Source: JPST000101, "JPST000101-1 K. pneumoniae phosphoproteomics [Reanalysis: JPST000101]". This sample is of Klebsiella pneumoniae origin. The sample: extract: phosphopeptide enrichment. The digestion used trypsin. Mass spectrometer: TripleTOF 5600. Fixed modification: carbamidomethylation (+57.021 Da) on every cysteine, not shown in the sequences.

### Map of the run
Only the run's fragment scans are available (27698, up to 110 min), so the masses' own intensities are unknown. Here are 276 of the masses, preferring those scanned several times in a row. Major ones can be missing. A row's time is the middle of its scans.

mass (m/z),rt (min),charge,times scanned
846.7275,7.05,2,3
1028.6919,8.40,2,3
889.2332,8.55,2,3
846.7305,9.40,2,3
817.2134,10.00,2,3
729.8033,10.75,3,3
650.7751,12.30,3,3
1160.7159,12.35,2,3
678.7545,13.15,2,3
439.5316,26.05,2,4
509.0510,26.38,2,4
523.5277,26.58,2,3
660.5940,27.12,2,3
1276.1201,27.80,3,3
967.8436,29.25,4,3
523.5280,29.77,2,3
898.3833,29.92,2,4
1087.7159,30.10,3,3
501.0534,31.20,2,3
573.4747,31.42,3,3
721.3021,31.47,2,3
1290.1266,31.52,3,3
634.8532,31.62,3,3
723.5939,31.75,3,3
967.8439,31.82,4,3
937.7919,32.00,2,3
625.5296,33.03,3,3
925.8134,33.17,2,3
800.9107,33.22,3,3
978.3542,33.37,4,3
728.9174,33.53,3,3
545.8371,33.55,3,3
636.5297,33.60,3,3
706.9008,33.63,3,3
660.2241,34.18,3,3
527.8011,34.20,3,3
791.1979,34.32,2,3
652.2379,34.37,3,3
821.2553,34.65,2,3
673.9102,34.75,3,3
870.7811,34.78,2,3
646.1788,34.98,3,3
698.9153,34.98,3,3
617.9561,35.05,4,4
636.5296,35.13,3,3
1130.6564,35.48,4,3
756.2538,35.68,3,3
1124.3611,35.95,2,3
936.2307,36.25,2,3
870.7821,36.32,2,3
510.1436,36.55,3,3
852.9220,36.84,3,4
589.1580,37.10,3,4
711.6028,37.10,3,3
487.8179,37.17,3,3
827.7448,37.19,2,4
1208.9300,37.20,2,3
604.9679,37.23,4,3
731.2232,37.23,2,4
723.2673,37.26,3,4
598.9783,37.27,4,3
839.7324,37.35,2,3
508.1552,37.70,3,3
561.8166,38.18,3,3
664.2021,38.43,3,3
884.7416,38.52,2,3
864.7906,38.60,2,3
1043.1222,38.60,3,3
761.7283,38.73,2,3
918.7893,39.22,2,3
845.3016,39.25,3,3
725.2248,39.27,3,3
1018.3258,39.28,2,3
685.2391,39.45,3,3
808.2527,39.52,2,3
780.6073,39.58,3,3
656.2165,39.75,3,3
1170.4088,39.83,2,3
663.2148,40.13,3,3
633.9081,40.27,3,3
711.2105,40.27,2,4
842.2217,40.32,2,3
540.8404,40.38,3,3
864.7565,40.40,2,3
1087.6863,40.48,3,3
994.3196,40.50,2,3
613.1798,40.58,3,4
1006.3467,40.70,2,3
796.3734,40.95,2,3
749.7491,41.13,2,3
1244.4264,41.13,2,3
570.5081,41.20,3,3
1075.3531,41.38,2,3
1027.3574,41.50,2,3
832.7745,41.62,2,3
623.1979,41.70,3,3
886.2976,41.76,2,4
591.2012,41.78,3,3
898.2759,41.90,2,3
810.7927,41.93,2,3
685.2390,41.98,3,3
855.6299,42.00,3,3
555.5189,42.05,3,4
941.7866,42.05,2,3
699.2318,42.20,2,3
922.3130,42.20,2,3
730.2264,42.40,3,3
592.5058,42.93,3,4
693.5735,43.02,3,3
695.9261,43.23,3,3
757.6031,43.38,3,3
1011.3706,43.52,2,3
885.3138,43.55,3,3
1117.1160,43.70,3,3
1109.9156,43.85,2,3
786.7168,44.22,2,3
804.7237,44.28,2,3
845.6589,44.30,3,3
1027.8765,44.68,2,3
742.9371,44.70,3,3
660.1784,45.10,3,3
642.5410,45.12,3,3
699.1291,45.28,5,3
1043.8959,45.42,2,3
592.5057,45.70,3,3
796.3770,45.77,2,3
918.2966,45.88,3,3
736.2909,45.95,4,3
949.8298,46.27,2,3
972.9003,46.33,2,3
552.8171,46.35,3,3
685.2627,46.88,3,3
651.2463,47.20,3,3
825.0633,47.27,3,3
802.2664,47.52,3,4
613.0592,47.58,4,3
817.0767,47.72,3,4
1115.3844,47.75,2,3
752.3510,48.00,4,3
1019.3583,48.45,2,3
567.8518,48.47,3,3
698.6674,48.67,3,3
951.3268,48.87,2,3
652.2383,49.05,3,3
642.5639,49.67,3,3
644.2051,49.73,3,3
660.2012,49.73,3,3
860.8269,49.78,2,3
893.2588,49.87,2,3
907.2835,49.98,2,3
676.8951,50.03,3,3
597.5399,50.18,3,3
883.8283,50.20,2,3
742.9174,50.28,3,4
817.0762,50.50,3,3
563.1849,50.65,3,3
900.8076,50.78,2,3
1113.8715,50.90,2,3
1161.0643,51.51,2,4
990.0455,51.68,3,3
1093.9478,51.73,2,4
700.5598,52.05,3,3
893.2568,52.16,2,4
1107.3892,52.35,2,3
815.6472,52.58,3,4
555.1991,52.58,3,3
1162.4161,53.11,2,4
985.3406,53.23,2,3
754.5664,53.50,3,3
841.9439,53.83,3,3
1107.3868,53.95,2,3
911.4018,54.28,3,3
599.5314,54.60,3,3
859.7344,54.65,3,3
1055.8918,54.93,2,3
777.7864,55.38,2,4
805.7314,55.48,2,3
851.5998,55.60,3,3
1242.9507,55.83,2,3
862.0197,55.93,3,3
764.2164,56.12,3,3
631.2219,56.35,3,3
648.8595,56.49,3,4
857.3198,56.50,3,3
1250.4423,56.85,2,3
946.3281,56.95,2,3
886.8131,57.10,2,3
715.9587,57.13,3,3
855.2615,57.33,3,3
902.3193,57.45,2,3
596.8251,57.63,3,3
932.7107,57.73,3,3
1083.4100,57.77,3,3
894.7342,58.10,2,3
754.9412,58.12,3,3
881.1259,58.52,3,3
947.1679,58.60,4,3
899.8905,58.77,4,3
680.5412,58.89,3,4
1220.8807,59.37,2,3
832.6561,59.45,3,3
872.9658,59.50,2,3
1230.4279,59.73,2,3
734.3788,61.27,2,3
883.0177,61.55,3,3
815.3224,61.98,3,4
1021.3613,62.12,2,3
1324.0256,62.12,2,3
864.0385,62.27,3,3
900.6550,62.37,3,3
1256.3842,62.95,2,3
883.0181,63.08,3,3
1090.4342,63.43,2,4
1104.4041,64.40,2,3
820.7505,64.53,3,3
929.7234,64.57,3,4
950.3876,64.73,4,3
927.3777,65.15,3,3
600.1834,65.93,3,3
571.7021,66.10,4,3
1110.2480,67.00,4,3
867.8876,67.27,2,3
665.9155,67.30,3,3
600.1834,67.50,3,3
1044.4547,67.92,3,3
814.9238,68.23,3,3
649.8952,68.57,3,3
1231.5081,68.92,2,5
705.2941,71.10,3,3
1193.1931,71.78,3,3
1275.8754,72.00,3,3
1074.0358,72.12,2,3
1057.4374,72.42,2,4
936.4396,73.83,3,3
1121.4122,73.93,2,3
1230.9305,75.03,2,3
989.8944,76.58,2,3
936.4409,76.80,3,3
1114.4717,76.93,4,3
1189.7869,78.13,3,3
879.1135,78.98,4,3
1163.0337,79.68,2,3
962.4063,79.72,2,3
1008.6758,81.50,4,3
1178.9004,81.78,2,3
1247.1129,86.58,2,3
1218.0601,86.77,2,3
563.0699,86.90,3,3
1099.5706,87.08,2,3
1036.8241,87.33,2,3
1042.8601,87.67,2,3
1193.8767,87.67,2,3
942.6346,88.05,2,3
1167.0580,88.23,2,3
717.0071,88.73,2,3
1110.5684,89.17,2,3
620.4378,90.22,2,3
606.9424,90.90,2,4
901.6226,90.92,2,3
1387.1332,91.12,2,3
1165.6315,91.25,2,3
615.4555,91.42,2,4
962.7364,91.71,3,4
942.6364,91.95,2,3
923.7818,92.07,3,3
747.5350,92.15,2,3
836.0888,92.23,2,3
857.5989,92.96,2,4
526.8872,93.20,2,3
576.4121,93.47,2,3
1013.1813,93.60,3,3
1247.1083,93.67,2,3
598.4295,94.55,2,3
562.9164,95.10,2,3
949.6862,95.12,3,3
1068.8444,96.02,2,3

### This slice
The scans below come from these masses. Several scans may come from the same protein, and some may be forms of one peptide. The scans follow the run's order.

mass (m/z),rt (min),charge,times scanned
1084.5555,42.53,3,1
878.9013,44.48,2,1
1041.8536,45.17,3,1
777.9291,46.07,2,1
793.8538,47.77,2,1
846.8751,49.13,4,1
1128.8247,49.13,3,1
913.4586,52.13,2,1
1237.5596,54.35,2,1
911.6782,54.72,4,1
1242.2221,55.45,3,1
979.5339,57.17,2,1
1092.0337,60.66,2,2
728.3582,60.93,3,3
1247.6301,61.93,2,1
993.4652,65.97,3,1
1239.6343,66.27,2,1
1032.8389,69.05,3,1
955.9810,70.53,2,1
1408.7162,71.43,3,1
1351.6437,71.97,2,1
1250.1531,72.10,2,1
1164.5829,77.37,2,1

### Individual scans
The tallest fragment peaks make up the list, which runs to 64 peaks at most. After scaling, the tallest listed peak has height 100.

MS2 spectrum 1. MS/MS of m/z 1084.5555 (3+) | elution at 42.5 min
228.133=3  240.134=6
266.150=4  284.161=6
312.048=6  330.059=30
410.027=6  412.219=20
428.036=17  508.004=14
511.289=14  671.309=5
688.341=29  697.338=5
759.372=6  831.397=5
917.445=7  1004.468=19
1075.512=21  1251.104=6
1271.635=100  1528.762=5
Ions assigned: 228.133 internal VQ, 240.134 internal AAP, 266.150 internal PSV-H2O, 284.161 internal PSV, 412.219 internal PSVQ, 511.289 internal PSVQV, 671.309 y7-NH3, 688.341 y7, 759.372 y8, 917.445 y10, 1004.468 y11, 1075.512 y12, 1271.635 y14, 1528.762 y16
Putative peptide: KLPSVQVADVEATQQEEKPVASSAAPASSGNR 60%
Source protein: LPS-assembly lipoprotein LptE (rlpB, A6T6A2), if the peptide is right

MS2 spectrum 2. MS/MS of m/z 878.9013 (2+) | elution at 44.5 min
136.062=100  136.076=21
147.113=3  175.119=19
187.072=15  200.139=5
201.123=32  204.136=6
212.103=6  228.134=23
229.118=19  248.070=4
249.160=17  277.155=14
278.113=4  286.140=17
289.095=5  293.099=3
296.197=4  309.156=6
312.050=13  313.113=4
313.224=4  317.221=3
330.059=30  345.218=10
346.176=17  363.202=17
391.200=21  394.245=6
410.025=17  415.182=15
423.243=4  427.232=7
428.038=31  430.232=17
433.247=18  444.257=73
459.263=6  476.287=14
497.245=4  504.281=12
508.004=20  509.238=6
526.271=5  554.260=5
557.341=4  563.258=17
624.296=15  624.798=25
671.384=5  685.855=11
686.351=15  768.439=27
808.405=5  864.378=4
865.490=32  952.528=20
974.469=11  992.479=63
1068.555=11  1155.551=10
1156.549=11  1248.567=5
Ions assigned: 136.076 Y immonium, 147.113 y1, 200.139 a3, 204.136 y2, 228.134 b3, 363.202 a4, 391.200 b4, 430.232 y4, 476.287 a5, 504.281 b5, 808.405 y8-H3PO4, 992.479 y10-H3PO4, 1155.551 y11-H3PO4, 1156.549 y11-H3PO4 iso1
Putative peptide: GGIYLYPSTAS(ph)HPEGK 65%; alternatively GGIYLYPST(ph)ASHPEGK 20%; alternatively GGIYLYPS(ph)TASHPEGK 10%
The peaks do not settle the modification site.
Source protein: Fructose-1,6-bisphosphatase class 1 (fbp, A6THE3)

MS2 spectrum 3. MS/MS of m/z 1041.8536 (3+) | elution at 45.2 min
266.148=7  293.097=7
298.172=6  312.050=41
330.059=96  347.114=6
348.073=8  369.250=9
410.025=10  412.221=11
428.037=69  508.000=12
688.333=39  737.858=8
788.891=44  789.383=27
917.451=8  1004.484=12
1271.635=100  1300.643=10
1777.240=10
Ions assigned: 298.172 b3, 412.221 internal PSVQ, 688.333 y7, 917.451 y10, 1004.484 y11, 1271.635 y14
Putative peptide: LPSVQVADVEATQQEEKPVASSAAPASSGNR 60%
Source protein: LPS-assembly lipoprotein LptE (rlpB, A6T6A2), if the peptide is right

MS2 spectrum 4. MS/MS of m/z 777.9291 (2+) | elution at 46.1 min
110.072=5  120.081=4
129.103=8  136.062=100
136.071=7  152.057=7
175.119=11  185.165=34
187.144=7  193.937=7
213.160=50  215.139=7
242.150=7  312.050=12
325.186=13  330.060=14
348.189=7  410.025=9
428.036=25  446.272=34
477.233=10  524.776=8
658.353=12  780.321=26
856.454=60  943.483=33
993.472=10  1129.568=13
Ions assigned: 175.119 y1, 185.165 a2, 187.144 internal LT-CO, 213.160 b2, 215.139 internal LT, 446.272 y4, 658.353 y6, 856.454 y8, 943.483 y9
Putative peptide: VLLTGQSPTPDLSAR 90%
Source protein: Hemolysin (osmY_3, A0A4P0YGY9)

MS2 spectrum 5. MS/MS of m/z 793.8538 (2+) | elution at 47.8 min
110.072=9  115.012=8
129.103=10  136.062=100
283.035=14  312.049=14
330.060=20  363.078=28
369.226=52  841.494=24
Ions assigned: 363.078 a2, 369.226 y3, 841.494 y7
Putative peptide: M(ox)Y(ph)PEEPVYLPPR 60%
Source protein: NADH-quinone oxidoreductase subunit I (nuoI, A0A5C2LJ24), if the peptide is right

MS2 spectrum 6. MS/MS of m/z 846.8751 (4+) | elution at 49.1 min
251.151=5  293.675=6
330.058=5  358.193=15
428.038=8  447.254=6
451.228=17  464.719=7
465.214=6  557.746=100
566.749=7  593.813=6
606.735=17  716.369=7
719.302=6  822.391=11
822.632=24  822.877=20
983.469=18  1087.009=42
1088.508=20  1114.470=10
Ions assigned: 293.675 y5^2, 358.193 y6^2, 451.228 y8^2, 464.719 b8-H3PO4^2, 557.746 b10-H3PO4^2, 606.735 b10^2, 1087.009 y19^2
Putative peptide: SRQSS(ph)ERDADPQINFDDVDLDADEGRPTR 20%; alternatively SRQS(ph)SERDADPQINFDDVDLDADEGRPTR 20%; alternatively S(ph)RQSSERDADPQINFDDVDLDADEGRPTR 15%
The peaks do not settle the modification site.
Source protein: Sporulation domain-containing protein (damX_2, A0A377YTH3), if the peptide is right

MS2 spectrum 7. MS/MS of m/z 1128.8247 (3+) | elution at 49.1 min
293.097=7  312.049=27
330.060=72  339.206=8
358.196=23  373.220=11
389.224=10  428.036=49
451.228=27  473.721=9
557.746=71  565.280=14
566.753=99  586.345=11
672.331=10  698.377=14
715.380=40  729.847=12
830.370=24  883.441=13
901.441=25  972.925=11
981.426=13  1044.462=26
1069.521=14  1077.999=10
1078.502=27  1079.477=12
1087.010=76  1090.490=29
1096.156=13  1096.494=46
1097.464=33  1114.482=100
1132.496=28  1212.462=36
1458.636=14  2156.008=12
Ions assigned: 358.196 y6^2, 373.220 y3, 451.228 y8^2, 557.746 b10-H3PO4^2, 565.280 y10^2, 586.345 y5, 672.331 y12^2, 715.380 y6, 729.847 y13^2, 883.441 y8-H2O, 901.441 y8, 1077.999 y19-H2O^2, 1078.502 y19-NH3^2, 1079.477 b19-H3PO4^2, 1087.010 y19^2, 1114.482 b10-H3PO4, 1212.462 b10, 1458.636 y26-NH3^2
Putative peptide: S(ph)RQSSERDADPQINFDDVDLDADEGRPTR 35%; alternatively SRQSS(ph)ERDADPQINFDDVDLDADEGRPTR 25%; alternatively SRQS(ph)SERDADPQINFDDVDLDADEGRPTR 25%
The peaks do not settle the modification site.
Source protein: Sporulation domain-containing protein (damX_2, A0A377YTH3)

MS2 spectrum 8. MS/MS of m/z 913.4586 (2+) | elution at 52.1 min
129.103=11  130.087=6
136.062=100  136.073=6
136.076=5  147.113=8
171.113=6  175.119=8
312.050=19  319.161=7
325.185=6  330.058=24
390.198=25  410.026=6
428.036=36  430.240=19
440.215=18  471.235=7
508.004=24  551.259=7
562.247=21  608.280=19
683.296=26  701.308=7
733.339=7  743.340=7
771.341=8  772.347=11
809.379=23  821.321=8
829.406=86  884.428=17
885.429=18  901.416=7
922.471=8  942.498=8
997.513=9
Ions assigned: 129.103 y1-H2O, 130.087 y1-NH3, 136.076 Y immonium, 147.113 y1, 171.113 b2, 319.161 y3, 325.185 internal PGLG, 390.198 y4, 440.215 internal PGLGD, 471.235 internal HGYI, 551.259 b5, 562.247 y6, 608.280 b6, 771.341 b7, 829.406 y9, 884.428 b8, 885.429 b8 iso1, 942.498 y10, 997.513 b9
Putative peptide: GLNEHGYIIPGLGDAGDK 99%
Source protein: Uracil phosphoribosyltransferase (upp, A6TCB0)

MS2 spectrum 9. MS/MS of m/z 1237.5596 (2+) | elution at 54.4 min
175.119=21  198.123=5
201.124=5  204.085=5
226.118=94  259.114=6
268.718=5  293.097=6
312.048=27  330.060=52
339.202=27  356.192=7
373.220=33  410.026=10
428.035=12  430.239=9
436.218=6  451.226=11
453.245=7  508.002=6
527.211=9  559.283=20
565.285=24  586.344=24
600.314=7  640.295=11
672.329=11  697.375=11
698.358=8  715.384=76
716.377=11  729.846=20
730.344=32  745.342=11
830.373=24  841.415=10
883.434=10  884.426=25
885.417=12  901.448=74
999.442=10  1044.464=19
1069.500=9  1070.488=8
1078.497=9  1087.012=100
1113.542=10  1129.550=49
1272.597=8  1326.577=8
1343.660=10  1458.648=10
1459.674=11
Ions assigned: 175.119 y1, 198.123 internal PQ-CO, 226.118 internal PQ, 339.202 internal PQI, 356.192 y3-NH3, 373.220 y3, 453.245 internal PQIN, 527.211 b5, 586.344 y5, 600.314 internal PQINF, 640.295 b6, 672.329 y12^2, 697.375 y6-H2O, 698.358 y6-NH3, 715.384 y6, 729.846 y13^2, 730.344 y13^2 iso1, 883.434 y8-H2O, 884.426 y8-NH3, 901.448 y8, 999.442 y9-NH3, 1078.497 y19-NH3^2, 1087.012 y19^2, 1129.550 y10, 1343.660 y12, 1458.648 b13
Putative peptide: DADPQINFDDVDLDADEGRPTR 99%
Source protein: Sporulation domain-containing protein (damX_2, A0A377YTH3)

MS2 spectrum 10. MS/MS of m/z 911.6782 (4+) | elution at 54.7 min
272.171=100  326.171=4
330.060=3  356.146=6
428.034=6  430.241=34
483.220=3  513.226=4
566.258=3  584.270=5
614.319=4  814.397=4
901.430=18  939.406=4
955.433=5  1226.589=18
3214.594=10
Ions assigned: 272.171 y2, 326.171 internal VEP, 513.226 b5, 566.258 b6-H2O, 584.270 b6, 614.319 y5, 814.397 y7, 901.430 y8, 939.406 b9, 1226.589 y11
Putative peptide: TPEGQAPEEIITEQHDDVEAVEPEVSAEQVDPR 90%
Source protein: Protein GrpE (grpE, A0A0W8ABD7)

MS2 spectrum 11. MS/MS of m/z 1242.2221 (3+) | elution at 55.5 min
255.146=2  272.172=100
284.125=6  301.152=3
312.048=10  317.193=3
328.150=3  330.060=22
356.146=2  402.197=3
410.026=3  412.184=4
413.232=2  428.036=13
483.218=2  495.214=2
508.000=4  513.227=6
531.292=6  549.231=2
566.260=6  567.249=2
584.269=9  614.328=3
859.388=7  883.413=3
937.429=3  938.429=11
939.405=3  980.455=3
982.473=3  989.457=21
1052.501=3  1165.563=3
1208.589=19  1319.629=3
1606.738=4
Ions assigned: 255.146 y2-NH3, 272.172 y2, 284.125 internal PEG, 328.150 b3, 356.146 internal PEE, 412.184 internal PEGQ, 483.218 internal PEGQA, 495.214 b5-H2O, 513.227 b5, 566.260 b6-H2O, 567.249 b6-NH3, 584.269 b6, 614.328 y5, 883.413 y8-H3PO4, 939.405 b9, 1052.501 b10, 1165.563 b11, 1208.589 y11-H3PO4
Putative peptide: TPEGQAPEEIITEQHDDVEAVEPEVS(ph)AEQVDPR via the M+1 peak 90%
Source protein: Protein GrpE (grpE, A0A0W8ABD7)

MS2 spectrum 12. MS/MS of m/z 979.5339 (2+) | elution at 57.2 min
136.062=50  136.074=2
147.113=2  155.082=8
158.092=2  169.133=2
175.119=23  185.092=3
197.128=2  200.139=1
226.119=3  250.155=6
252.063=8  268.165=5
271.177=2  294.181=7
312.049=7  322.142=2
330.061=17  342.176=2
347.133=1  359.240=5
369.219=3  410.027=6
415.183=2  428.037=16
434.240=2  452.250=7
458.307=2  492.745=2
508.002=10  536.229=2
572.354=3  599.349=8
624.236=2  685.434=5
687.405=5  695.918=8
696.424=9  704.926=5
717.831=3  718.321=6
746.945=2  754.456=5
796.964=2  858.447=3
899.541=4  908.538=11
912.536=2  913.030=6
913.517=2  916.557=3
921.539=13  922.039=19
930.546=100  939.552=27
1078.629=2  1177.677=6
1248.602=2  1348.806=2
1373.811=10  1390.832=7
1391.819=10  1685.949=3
Ions assigned: 155.082 b2, 158.092 y1-NH3, 175.119 y1, 250.155 b3-H2O, 268.165 b3, 271.177 y2-NH3, 359.240 y3, 369.219 b4, 452.250 b5-H2O, 458.307 y4, 572.354 y5, 685.434 y6, 695.918 y14-H3PO4^2, 696.424 y14-H3PO4^2 iso1, 754.456 y7-H3PO4, 796.964 y16-H3PO4^2, 930.546 prec-H3PO4^2, 1390.832 y14-H3PO4, 1685.949 b18-H3PO4
Putative peptide: GPLTTPVGGGIRS(ph)LNVALR 70%; alternatively GPLTT(ph)PVGGGIRSLNVALR 30%
The peaks do not settle the modification site.
Source protein: Isocitrate dehydrogenase [NADP] (icd, F1DFL4)

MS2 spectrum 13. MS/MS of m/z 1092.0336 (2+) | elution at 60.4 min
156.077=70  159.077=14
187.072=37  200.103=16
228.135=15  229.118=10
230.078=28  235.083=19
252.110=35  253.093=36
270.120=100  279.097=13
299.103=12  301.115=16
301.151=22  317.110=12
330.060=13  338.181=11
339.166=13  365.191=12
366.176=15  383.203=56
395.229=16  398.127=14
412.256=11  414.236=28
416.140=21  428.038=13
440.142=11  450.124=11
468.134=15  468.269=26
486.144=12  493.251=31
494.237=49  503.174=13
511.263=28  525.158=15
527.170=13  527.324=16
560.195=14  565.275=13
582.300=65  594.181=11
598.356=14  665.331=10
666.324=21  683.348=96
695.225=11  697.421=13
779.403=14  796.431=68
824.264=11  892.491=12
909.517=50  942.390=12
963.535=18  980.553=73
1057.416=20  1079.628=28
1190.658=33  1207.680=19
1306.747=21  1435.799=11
Ions assigned: 156.077 y1, 159.077 a2, 187.072 b2, 200.103 internal AQ, 228.135 internal VQ, 229.118 internal EV, 230.078 internal ND, 252.110 y2-H2O, 253.093 y2-NH3, 270.120 y2, 301.115 b3, 301.151 internal TAQ, 317.110 internal NDS, 365.191 y3-H2O, 366.176 y3-NH3, 383.203 y3, 398.127 b4-H2O, 412.256 internal QVAL, 414.236 internal LTAQ, 416.140 b4, 486.144 b5-NH3, 493.251 y4-H2O, 494.237 y4-NH3, 503.174 b5, 511.263 y4, 560.195 b6, 565.275 y5-NH3, 582.300 y5, 665.331 y6-H2O, 666.324 y6-NH3, 683.348 y6, 779.403 y7-NH3, 796.431 y7, 892.491 y8-NH3, 909.517 y8, 963.535 y9-NH3, 980.553 y9, 1079.628 y10, 1190.658 y11-NH3, 1207.680 y11, 1306.747 y12, 1435.799 y13
Putative peptide: GENDSGSTEVQVALLTAQINH 99%
Source protein: Small ribosomal subunit protein uS15 (rpsO, A6TEI4)

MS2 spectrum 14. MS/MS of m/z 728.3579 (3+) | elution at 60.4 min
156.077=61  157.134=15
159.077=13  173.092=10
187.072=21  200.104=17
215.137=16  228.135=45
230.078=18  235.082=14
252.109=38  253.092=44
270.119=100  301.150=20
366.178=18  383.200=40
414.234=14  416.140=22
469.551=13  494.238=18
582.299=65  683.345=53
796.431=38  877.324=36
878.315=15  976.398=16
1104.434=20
Same neutral mass as scan 13, in a different charge state and at about the same time. The peaks in common include that scan's b2, b4, y1, y2, y3, y5, y6 and y7.
Ions assigned: 156.077 y1, 159.077 a2, 173.092 internal TA, 187.072 b2, 200.104 internal AQ, 215.137 internal LT, 228.135 internal VQ, 230.078 internal ND, 252.109 y2-H2O, 253.092 y2-NH3, 270.119 y2, 301.150 internal TAQ, 366.178 y3-NH3, 383.200 y3, 414.234 internal LTAQ, 416.140 b4, 494.238 y4-NH3, 582.299 y5, 683.345 y6, 796.431 y7, 877.324 b9, 976.398 b10, 1104.434 b11
Putative peptide: GENDSGSTEVQVALLTAQINH 99%
Source protein: Small ribosomal subunit protein uS15 (rpsO, A6TEI4)

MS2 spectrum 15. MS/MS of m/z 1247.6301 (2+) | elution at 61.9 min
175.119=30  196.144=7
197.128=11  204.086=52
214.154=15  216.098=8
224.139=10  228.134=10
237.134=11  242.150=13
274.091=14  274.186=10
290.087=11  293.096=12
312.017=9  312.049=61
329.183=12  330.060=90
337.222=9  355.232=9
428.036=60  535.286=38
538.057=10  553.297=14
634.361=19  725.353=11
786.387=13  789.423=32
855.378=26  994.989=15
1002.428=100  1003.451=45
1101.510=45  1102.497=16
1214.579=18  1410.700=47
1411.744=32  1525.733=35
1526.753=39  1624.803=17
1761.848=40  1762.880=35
Ions assigned: 214.154 a2, 224.139 b2-H2O, 242.150 b2, 329.183 internal INT, 337.222 b3-H2O, 355.232 b3, 553.297 b5-NH3, 789.423 b7-NH3, 1002.428 y8, 1101.510 y9, 1214.579 y10, 1410.700 y12-CH4SO, 1525.733 y13-CH4SO, 1624.803 y14-CH4SO, 1761.848 y15-CH4SO
Putative peptide: QLINTVHVDM(ox)LIVPLRDEEDE 90%
Source protein: Universal stress protein (uspA, A6TFB3)

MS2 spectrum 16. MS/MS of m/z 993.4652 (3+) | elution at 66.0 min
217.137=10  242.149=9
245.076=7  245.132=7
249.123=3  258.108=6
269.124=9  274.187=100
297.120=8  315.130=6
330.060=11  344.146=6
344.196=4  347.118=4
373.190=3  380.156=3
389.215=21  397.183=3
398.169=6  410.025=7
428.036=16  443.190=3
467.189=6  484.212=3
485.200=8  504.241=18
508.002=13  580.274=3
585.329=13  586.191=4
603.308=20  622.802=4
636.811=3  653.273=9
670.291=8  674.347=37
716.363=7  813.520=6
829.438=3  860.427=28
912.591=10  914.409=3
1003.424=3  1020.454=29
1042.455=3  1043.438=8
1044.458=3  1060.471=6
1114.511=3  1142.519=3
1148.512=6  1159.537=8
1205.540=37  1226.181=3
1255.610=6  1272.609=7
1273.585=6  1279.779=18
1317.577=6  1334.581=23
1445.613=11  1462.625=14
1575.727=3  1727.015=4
Ions assigned: 217.137 internal LM-CO, 242.149 internal IQ, 245.076 internal DE, 245.132 internal LM, 258.108 internal QE, 269.124 b3-H2O, 274.187 y2, 297.120 internal QEG-H2O, 315.130 internal QEG, 344.146 internal DEV, 347.118 internal CW, 373.190 internal MIQ, 389.215 y3, 397.183 b4-H2O, 398.169 b4-NH3, 443.190 internal QEGQ, 484.212 b5-H2O, 485.200 b5-NH3, 504.241 y4, 580.274 b10^2, 603.308 y5, 636.811 b11^2, 670.291 b6-H2O, 674.347 y6, 860.427 y7, 914.409 b8-NH3, 1003.424 y8-NH3, 1020.454 y8, 1042.455 b9-H2O, 1043.438 b9-NH3, 1060.471 b9, 1142.519 b10-NH3, 1148.512 y9, 1159.537 b10, 1205.540 y10, 1255.610 b11-NH3, 1272.609 b11, 1273.585 y21-H2O^2, 1334.581 y11, 1445.613 y12-NH3, 1462.625 y12, 1575.727 y13
Putative peptide: QGTQSWKDEVLMIQEGQCWAVDDVR 99%
Source protein: Lipoprotein (ETE71_14680, A0A483GVG6)

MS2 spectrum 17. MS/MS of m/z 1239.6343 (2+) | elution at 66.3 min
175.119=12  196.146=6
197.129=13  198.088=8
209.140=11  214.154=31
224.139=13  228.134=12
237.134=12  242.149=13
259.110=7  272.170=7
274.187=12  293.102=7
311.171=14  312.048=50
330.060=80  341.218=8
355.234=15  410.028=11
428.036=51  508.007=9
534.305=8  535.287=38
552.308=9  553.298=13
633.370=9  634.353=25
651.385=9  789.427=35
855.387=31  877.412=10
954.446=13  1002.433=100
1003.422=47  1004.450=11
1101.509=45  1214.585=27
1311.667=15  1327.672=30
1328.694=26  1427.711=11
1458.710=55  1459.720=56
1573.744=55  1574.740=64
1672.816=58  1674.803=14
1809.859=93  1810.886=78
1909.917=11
Compared with scan 15, this peptide measures about 15.99 Da lighter. Shared peaks include that scan's b2, b3, y8, y9 and y10.
Ions assigned: 197.129 internal VP, 209.140 internal VH-CO, 214.154 a2, 224.139 b2-H2O, 228.134 internal IN, 237.134 internal VH, 242.149 b2, 341.218 internal LIN, 355.234 b3, 552.308 b5-H2O, 553.298 b5-NH3, 651.385 b6-H2O, 789.427 b7-NH3, 1002.433 y8, 1101.509 y9, 1214.585 y10, 1327.672 y11, 1458.710 y12, 1459.720 y12 iso1, 1573.744 y13, 1574.740 y13 iso1, 1672.816 y14, 1809.859 y15
Putative peptide: QLINTVHVDMLIVPLRDEEDE 99%
Source protein: Universal stress protein (uspA, A6TFB3)

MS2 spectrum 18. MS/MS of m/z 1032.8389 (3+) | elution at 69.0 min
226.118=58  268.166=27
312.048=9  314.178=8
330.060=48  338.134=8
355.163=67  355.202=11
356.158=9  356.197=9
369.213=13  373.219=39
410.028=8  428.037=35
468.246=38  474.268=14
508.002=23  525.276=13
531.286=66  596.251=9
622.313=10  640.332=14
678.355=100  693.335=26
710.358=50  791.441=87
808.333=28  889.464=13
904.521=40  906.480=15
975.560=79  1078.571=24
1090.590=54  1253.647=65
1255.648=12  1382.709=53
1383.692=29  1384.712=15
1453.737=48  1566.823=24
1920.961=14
Ions assigned: 226.118 internal PQ, 268.166 internal APV, 314.178 b4, 355.163 internal PQE, 355.202 y3-H2O, 356.197 y3-NH3, 369.213 internal PVAT, 373.219 y3, 468.246 internal PQEL, 474.268 y4, 525.276 b6-H3PO4, 531.286 y5, 678.355 y6, 710.358 b8-H3PO4, 791.441 y7, 808.333 b8, 904.521 y8, 906.480 b10-H3PO4, 975.560 y9, 1078.571 b12-H3PO4, 1090.590 y10, 1253.647 y11, 1382.709 y12, 1453.737 y13, 1566.823 y14, 1920.961 y17
Putative peptide: AGGKT(ph)QNAPVATPQELAEYDAIIFGTPTR 99%
Source protein: NAD(P)H dehydrogenase (quinone) (wrbA, A0A927HSP7)

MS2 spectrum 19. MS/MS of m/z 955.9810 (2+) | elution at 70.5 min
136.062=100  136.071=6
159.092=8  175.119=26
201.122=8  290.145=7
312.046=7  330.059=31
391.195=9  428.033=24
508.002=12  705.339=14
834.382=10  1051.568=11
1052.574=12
Ions assigned: 175.119 y1, 201.122 b2, 290.145 y2, 391.195 y3, 1051.568 y9, 1052.574 y9 iso1
Putative peptide: VTTENSEVFLMGLVTDR 90%
Source protein: Hemolysin (osmY_3, A0A4P0YGY9)

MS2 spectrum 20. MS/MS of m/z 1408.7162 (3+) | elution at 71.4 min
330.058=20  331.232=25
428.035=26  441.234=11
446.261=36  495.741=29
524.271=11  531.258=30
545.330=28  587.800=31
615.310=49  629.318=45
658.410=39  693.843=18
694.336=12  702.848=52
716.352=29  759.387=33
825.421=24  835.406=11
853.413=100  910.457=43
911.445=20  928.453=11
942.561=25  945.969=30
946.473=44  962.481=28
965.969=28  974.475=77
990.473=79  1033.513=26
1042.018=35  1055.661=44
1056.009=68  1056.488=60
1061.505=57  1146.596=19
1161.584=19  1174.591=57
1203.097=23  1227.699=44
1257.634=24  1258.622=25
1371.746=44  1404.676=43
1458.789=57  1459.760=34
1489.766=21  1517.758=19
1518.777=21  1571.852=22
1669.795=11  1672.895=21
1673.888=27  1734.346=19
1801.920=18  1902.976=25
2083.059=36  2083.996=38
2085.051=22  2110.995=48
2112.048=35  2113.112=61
Ions assigned: 331.232 y3, 441.234 internal PITE, 446.261 y4, 495.741 b8^2, 531.258 b9^2, 545.330 y5, 587.800 b10^2, 615.310 b5, 629.318 b11-H2O^2, 658.410 y6, 693.843 b12-H2O^2, 694.336 b12-NH3^2, 702.848 b12^2, 716.352 b6, 759.387 b13^2, 825.421 a7, 835.406 b7-H2O, 853.413 b7, 910.457 b16^2, 942.561 y9, 945.969 b17^2, 946.473 b17^2 iso1, 962.481 a8, 965.969 b18-NH3^2, 974.475 b18^2, 990.473 b8, 1033.513 a9, 1055.661 y10, 1056.009 b19^2, 1061.505 b9, 1146.596 a10, 1174.591 b10, 1203.097 b22-NH3^2, 1227.699 y12, 1257.634 b11-H2O, 1258.622 b11-NH3, 1371.746 y14, 1404.676 b12, 1458.789 y15, 1489.766 a13, 1517.758 b13, 1571.852 y16, 1669.795 b32^2, 1672.895 y17, 1673.888 y17 iso1, 1801.920 y18, 1902.976 y19, 2110.995 b19, 2113.112 y21
Putative peptide: RISEETHHALTELSTNAGYPITETLSGSGDLGQVLVDAIK via the M+1 peak 80%
Source protein: Universal stress protein (uspA, A6TFB3), if the peptide is right

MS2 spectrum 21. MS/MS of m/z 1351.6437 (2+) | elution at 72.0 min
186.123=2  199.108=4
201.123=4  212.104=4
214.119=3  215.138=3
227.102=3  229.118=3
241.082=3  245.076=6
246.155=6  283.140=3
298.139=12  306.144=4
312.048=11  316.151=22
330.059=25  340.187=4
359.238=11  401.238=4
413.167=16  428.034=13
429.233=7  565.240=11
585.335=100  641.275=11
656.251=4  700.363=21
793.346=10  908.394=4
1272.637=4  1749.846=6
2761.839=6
Ions assigned: 186.123 a2, 214.119 b2, 565.240 y4, 793.346 y6, 908.394 y7, 1749.846 y15
Putative peptide: VNPAEDIDVINTELALSDLDTCER 60%
Source protein: Ribosome-binding ATPase YchF (engD, A0A378BUH9), if the peptide is right

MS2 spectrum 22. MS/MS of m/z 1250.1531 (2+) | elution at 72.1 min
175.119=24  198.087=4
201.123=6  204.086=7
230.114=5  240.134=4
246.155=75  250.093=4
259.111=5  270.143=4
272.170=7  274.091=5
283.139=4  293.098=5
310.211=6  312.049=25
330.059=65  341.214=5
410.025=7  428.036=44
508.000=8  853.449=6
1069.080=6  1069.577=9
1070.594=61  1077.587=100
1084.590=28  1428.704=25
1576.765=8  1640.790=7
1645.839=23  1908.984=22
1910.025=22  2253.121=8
Ions assigned: 175.119 y1, 201.123 internal LS, 230.114 b2, 240.134 internal PAA, 246.155 y2, 853.449 b8, 1069.080 y20-NH3^2, 1069.577 b20^2, 1070.594 y10, 1077.587 y20^2, 1428.704 b13, 1645.839 y15, 2253.121 b21
Putative peptide: TQDPAALRPYLSDGLAQLLNDAR via the M+1 peak 90%
Source protein: Lipoprotein (ETE71_14680, A0A483GVG6)

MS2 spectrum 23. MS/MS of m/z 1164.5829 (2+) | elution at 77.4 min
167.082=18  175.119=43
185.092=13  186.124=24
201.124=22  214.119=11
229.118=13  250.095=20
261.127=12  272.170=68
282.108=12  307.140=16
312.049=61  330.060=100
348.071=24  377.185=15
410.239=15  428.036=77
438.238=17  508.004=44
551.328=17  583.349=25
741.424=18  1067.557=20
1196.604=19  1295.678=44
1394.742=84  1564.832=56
Ions assigned: 175.119 y1, 438.238 b5-H3PO4, 551.328 b6-H3PO4, 583.349 y5, 741.424 y7, 1067.557 y9, 1196.604 y10, 1295.678 y11, 1394.742 y12, 1564.832 y14
Putative peptide: AS(ph)PSLLDGIVVEYYGTPTPLR 60%; alternatively ASPS(ph)LLDGIVVEYYGTPTPLR 40%
The peaks do not settle the modification site.
Source protein: Ribosome-recycling factor (frr, A0A0J4R4C3)

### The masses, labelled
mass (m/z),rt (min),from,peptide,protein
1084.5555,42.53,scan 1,KLPSVQVADVEATQQEEKPVASSAAPASSGNR (uncertain),"rlpB, if the peptide is right"
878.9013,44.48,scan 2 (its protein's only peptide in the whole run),GGIYLYPSTAS(ph)HPEGK (site uncertain),fbp (rests on one peptide)
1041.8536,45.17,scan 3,LPSVQVADVEATQQEEKPVASSAAPASSGNR (uncertain),"rlpB, if the peptide is right"
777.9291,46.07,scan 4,VLLTGQSPTPDLSAR,Hemolysin (A0A4P0YGY9)
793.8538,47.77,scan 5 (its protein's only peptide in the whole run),M(ox)Y(ph)PEEPVYLPPR (uncertain),"nuoI, if the peptide is right (rests on one peptide)"
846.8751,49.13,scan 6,SRQSS(ph)ERDADPQINFDDVDLDADEGRPTR (only a guess),"Sporulation domain-containing protein (A0A377YTH3), if the peptide is right"
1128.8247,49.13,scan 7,S(ph)RQSSERDADPQINFDDVDLDADEGRPTR (site uncertain),Sporulation domain-containing protein (A0A377YTH3)
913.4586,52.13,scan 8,GLNEHGYIIPGLGDAGDK,upp
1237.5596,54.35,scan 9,DADPQINFDDVDLDADEGRPTR,Sporulation domain-containing protein (A0A377YTH3)
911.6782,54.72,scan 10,TPEGQAPEEIITEQHDDVEAVEPEVSAEQVDPR,grpE
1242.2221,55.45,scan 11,TPEGQAPEEIITEQHDDVEAVEPEVS(ph)AEQVDPR via the M+1 peak,grpE
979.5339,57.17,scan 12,GPLTTPVGGGIRS(ph)LNVALR (site uncertain),icd
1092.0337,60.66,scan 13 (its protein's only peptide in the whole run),GENDSGSTEVQVALLTAQINH,rpsO (rests on one peptide)
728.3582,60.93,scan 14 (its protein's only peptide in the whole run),GENDSGSTEVQVALLTAQINH,rpsO (rests on one peptide)
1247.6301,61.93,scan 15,QLINTVHVDM(ox)LIVPLRDEEDE,uspA
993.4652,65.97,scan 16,QGTQSWKDEVLMIQEGQCWAVDDVR,Lipoprotein (A0A483GVG6)
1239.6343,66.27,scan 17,QLINTVHVDMLIVPLRDEEDE,uspA
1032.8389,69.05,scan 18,AGGKT(ph)QNAPVATPQELAEYDAIIFGTPTR,wrbA
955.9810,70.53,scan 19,VTTENSEVFLMGLVTDR,Hemolysin (A0A4P0YGY9)
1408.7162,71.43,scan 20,RISEETHHALTELSTNAGYPITETLSGSGDLGQVLVDAIK via the M+1 peak (uncertain),"uspA, if the peptide is right"
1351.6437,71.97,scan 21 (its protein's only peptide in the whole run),VNPAEDIDVINTELALSDLDTCER (uncertain),"engD, if the peptide is right (rests on one peptide)"
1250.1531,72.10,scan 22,TQDPAALRPYLSDGLAQLLNDAR via the M+1 peak,Lipoprotein (A0A483GVG6)
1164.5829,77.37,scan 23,AS(ph)PSLLDGIVVEYYGTPTPLR (site uncertain),frr

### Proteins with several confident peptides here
- Scans 4 and 19: 2 peptides of Hemolysin (osmY_3, A0A4P0YGY9). These scans cover residues 79-93 and 149-165 of its 216 residues.
- Scans 7 and 9: 2 peptides of Sporulation domain-containing protein (damX_2, A0A377YTH3). These scans cover residues 22-50 of its 380 residues. Scan 6 may belong here too.
- Scans 16 and 22: 2 peptides of Lipoprotein (ETE71_14680, A0A483GVG6). These scans cover residues 57-79 and 127-151 of its 171 residues.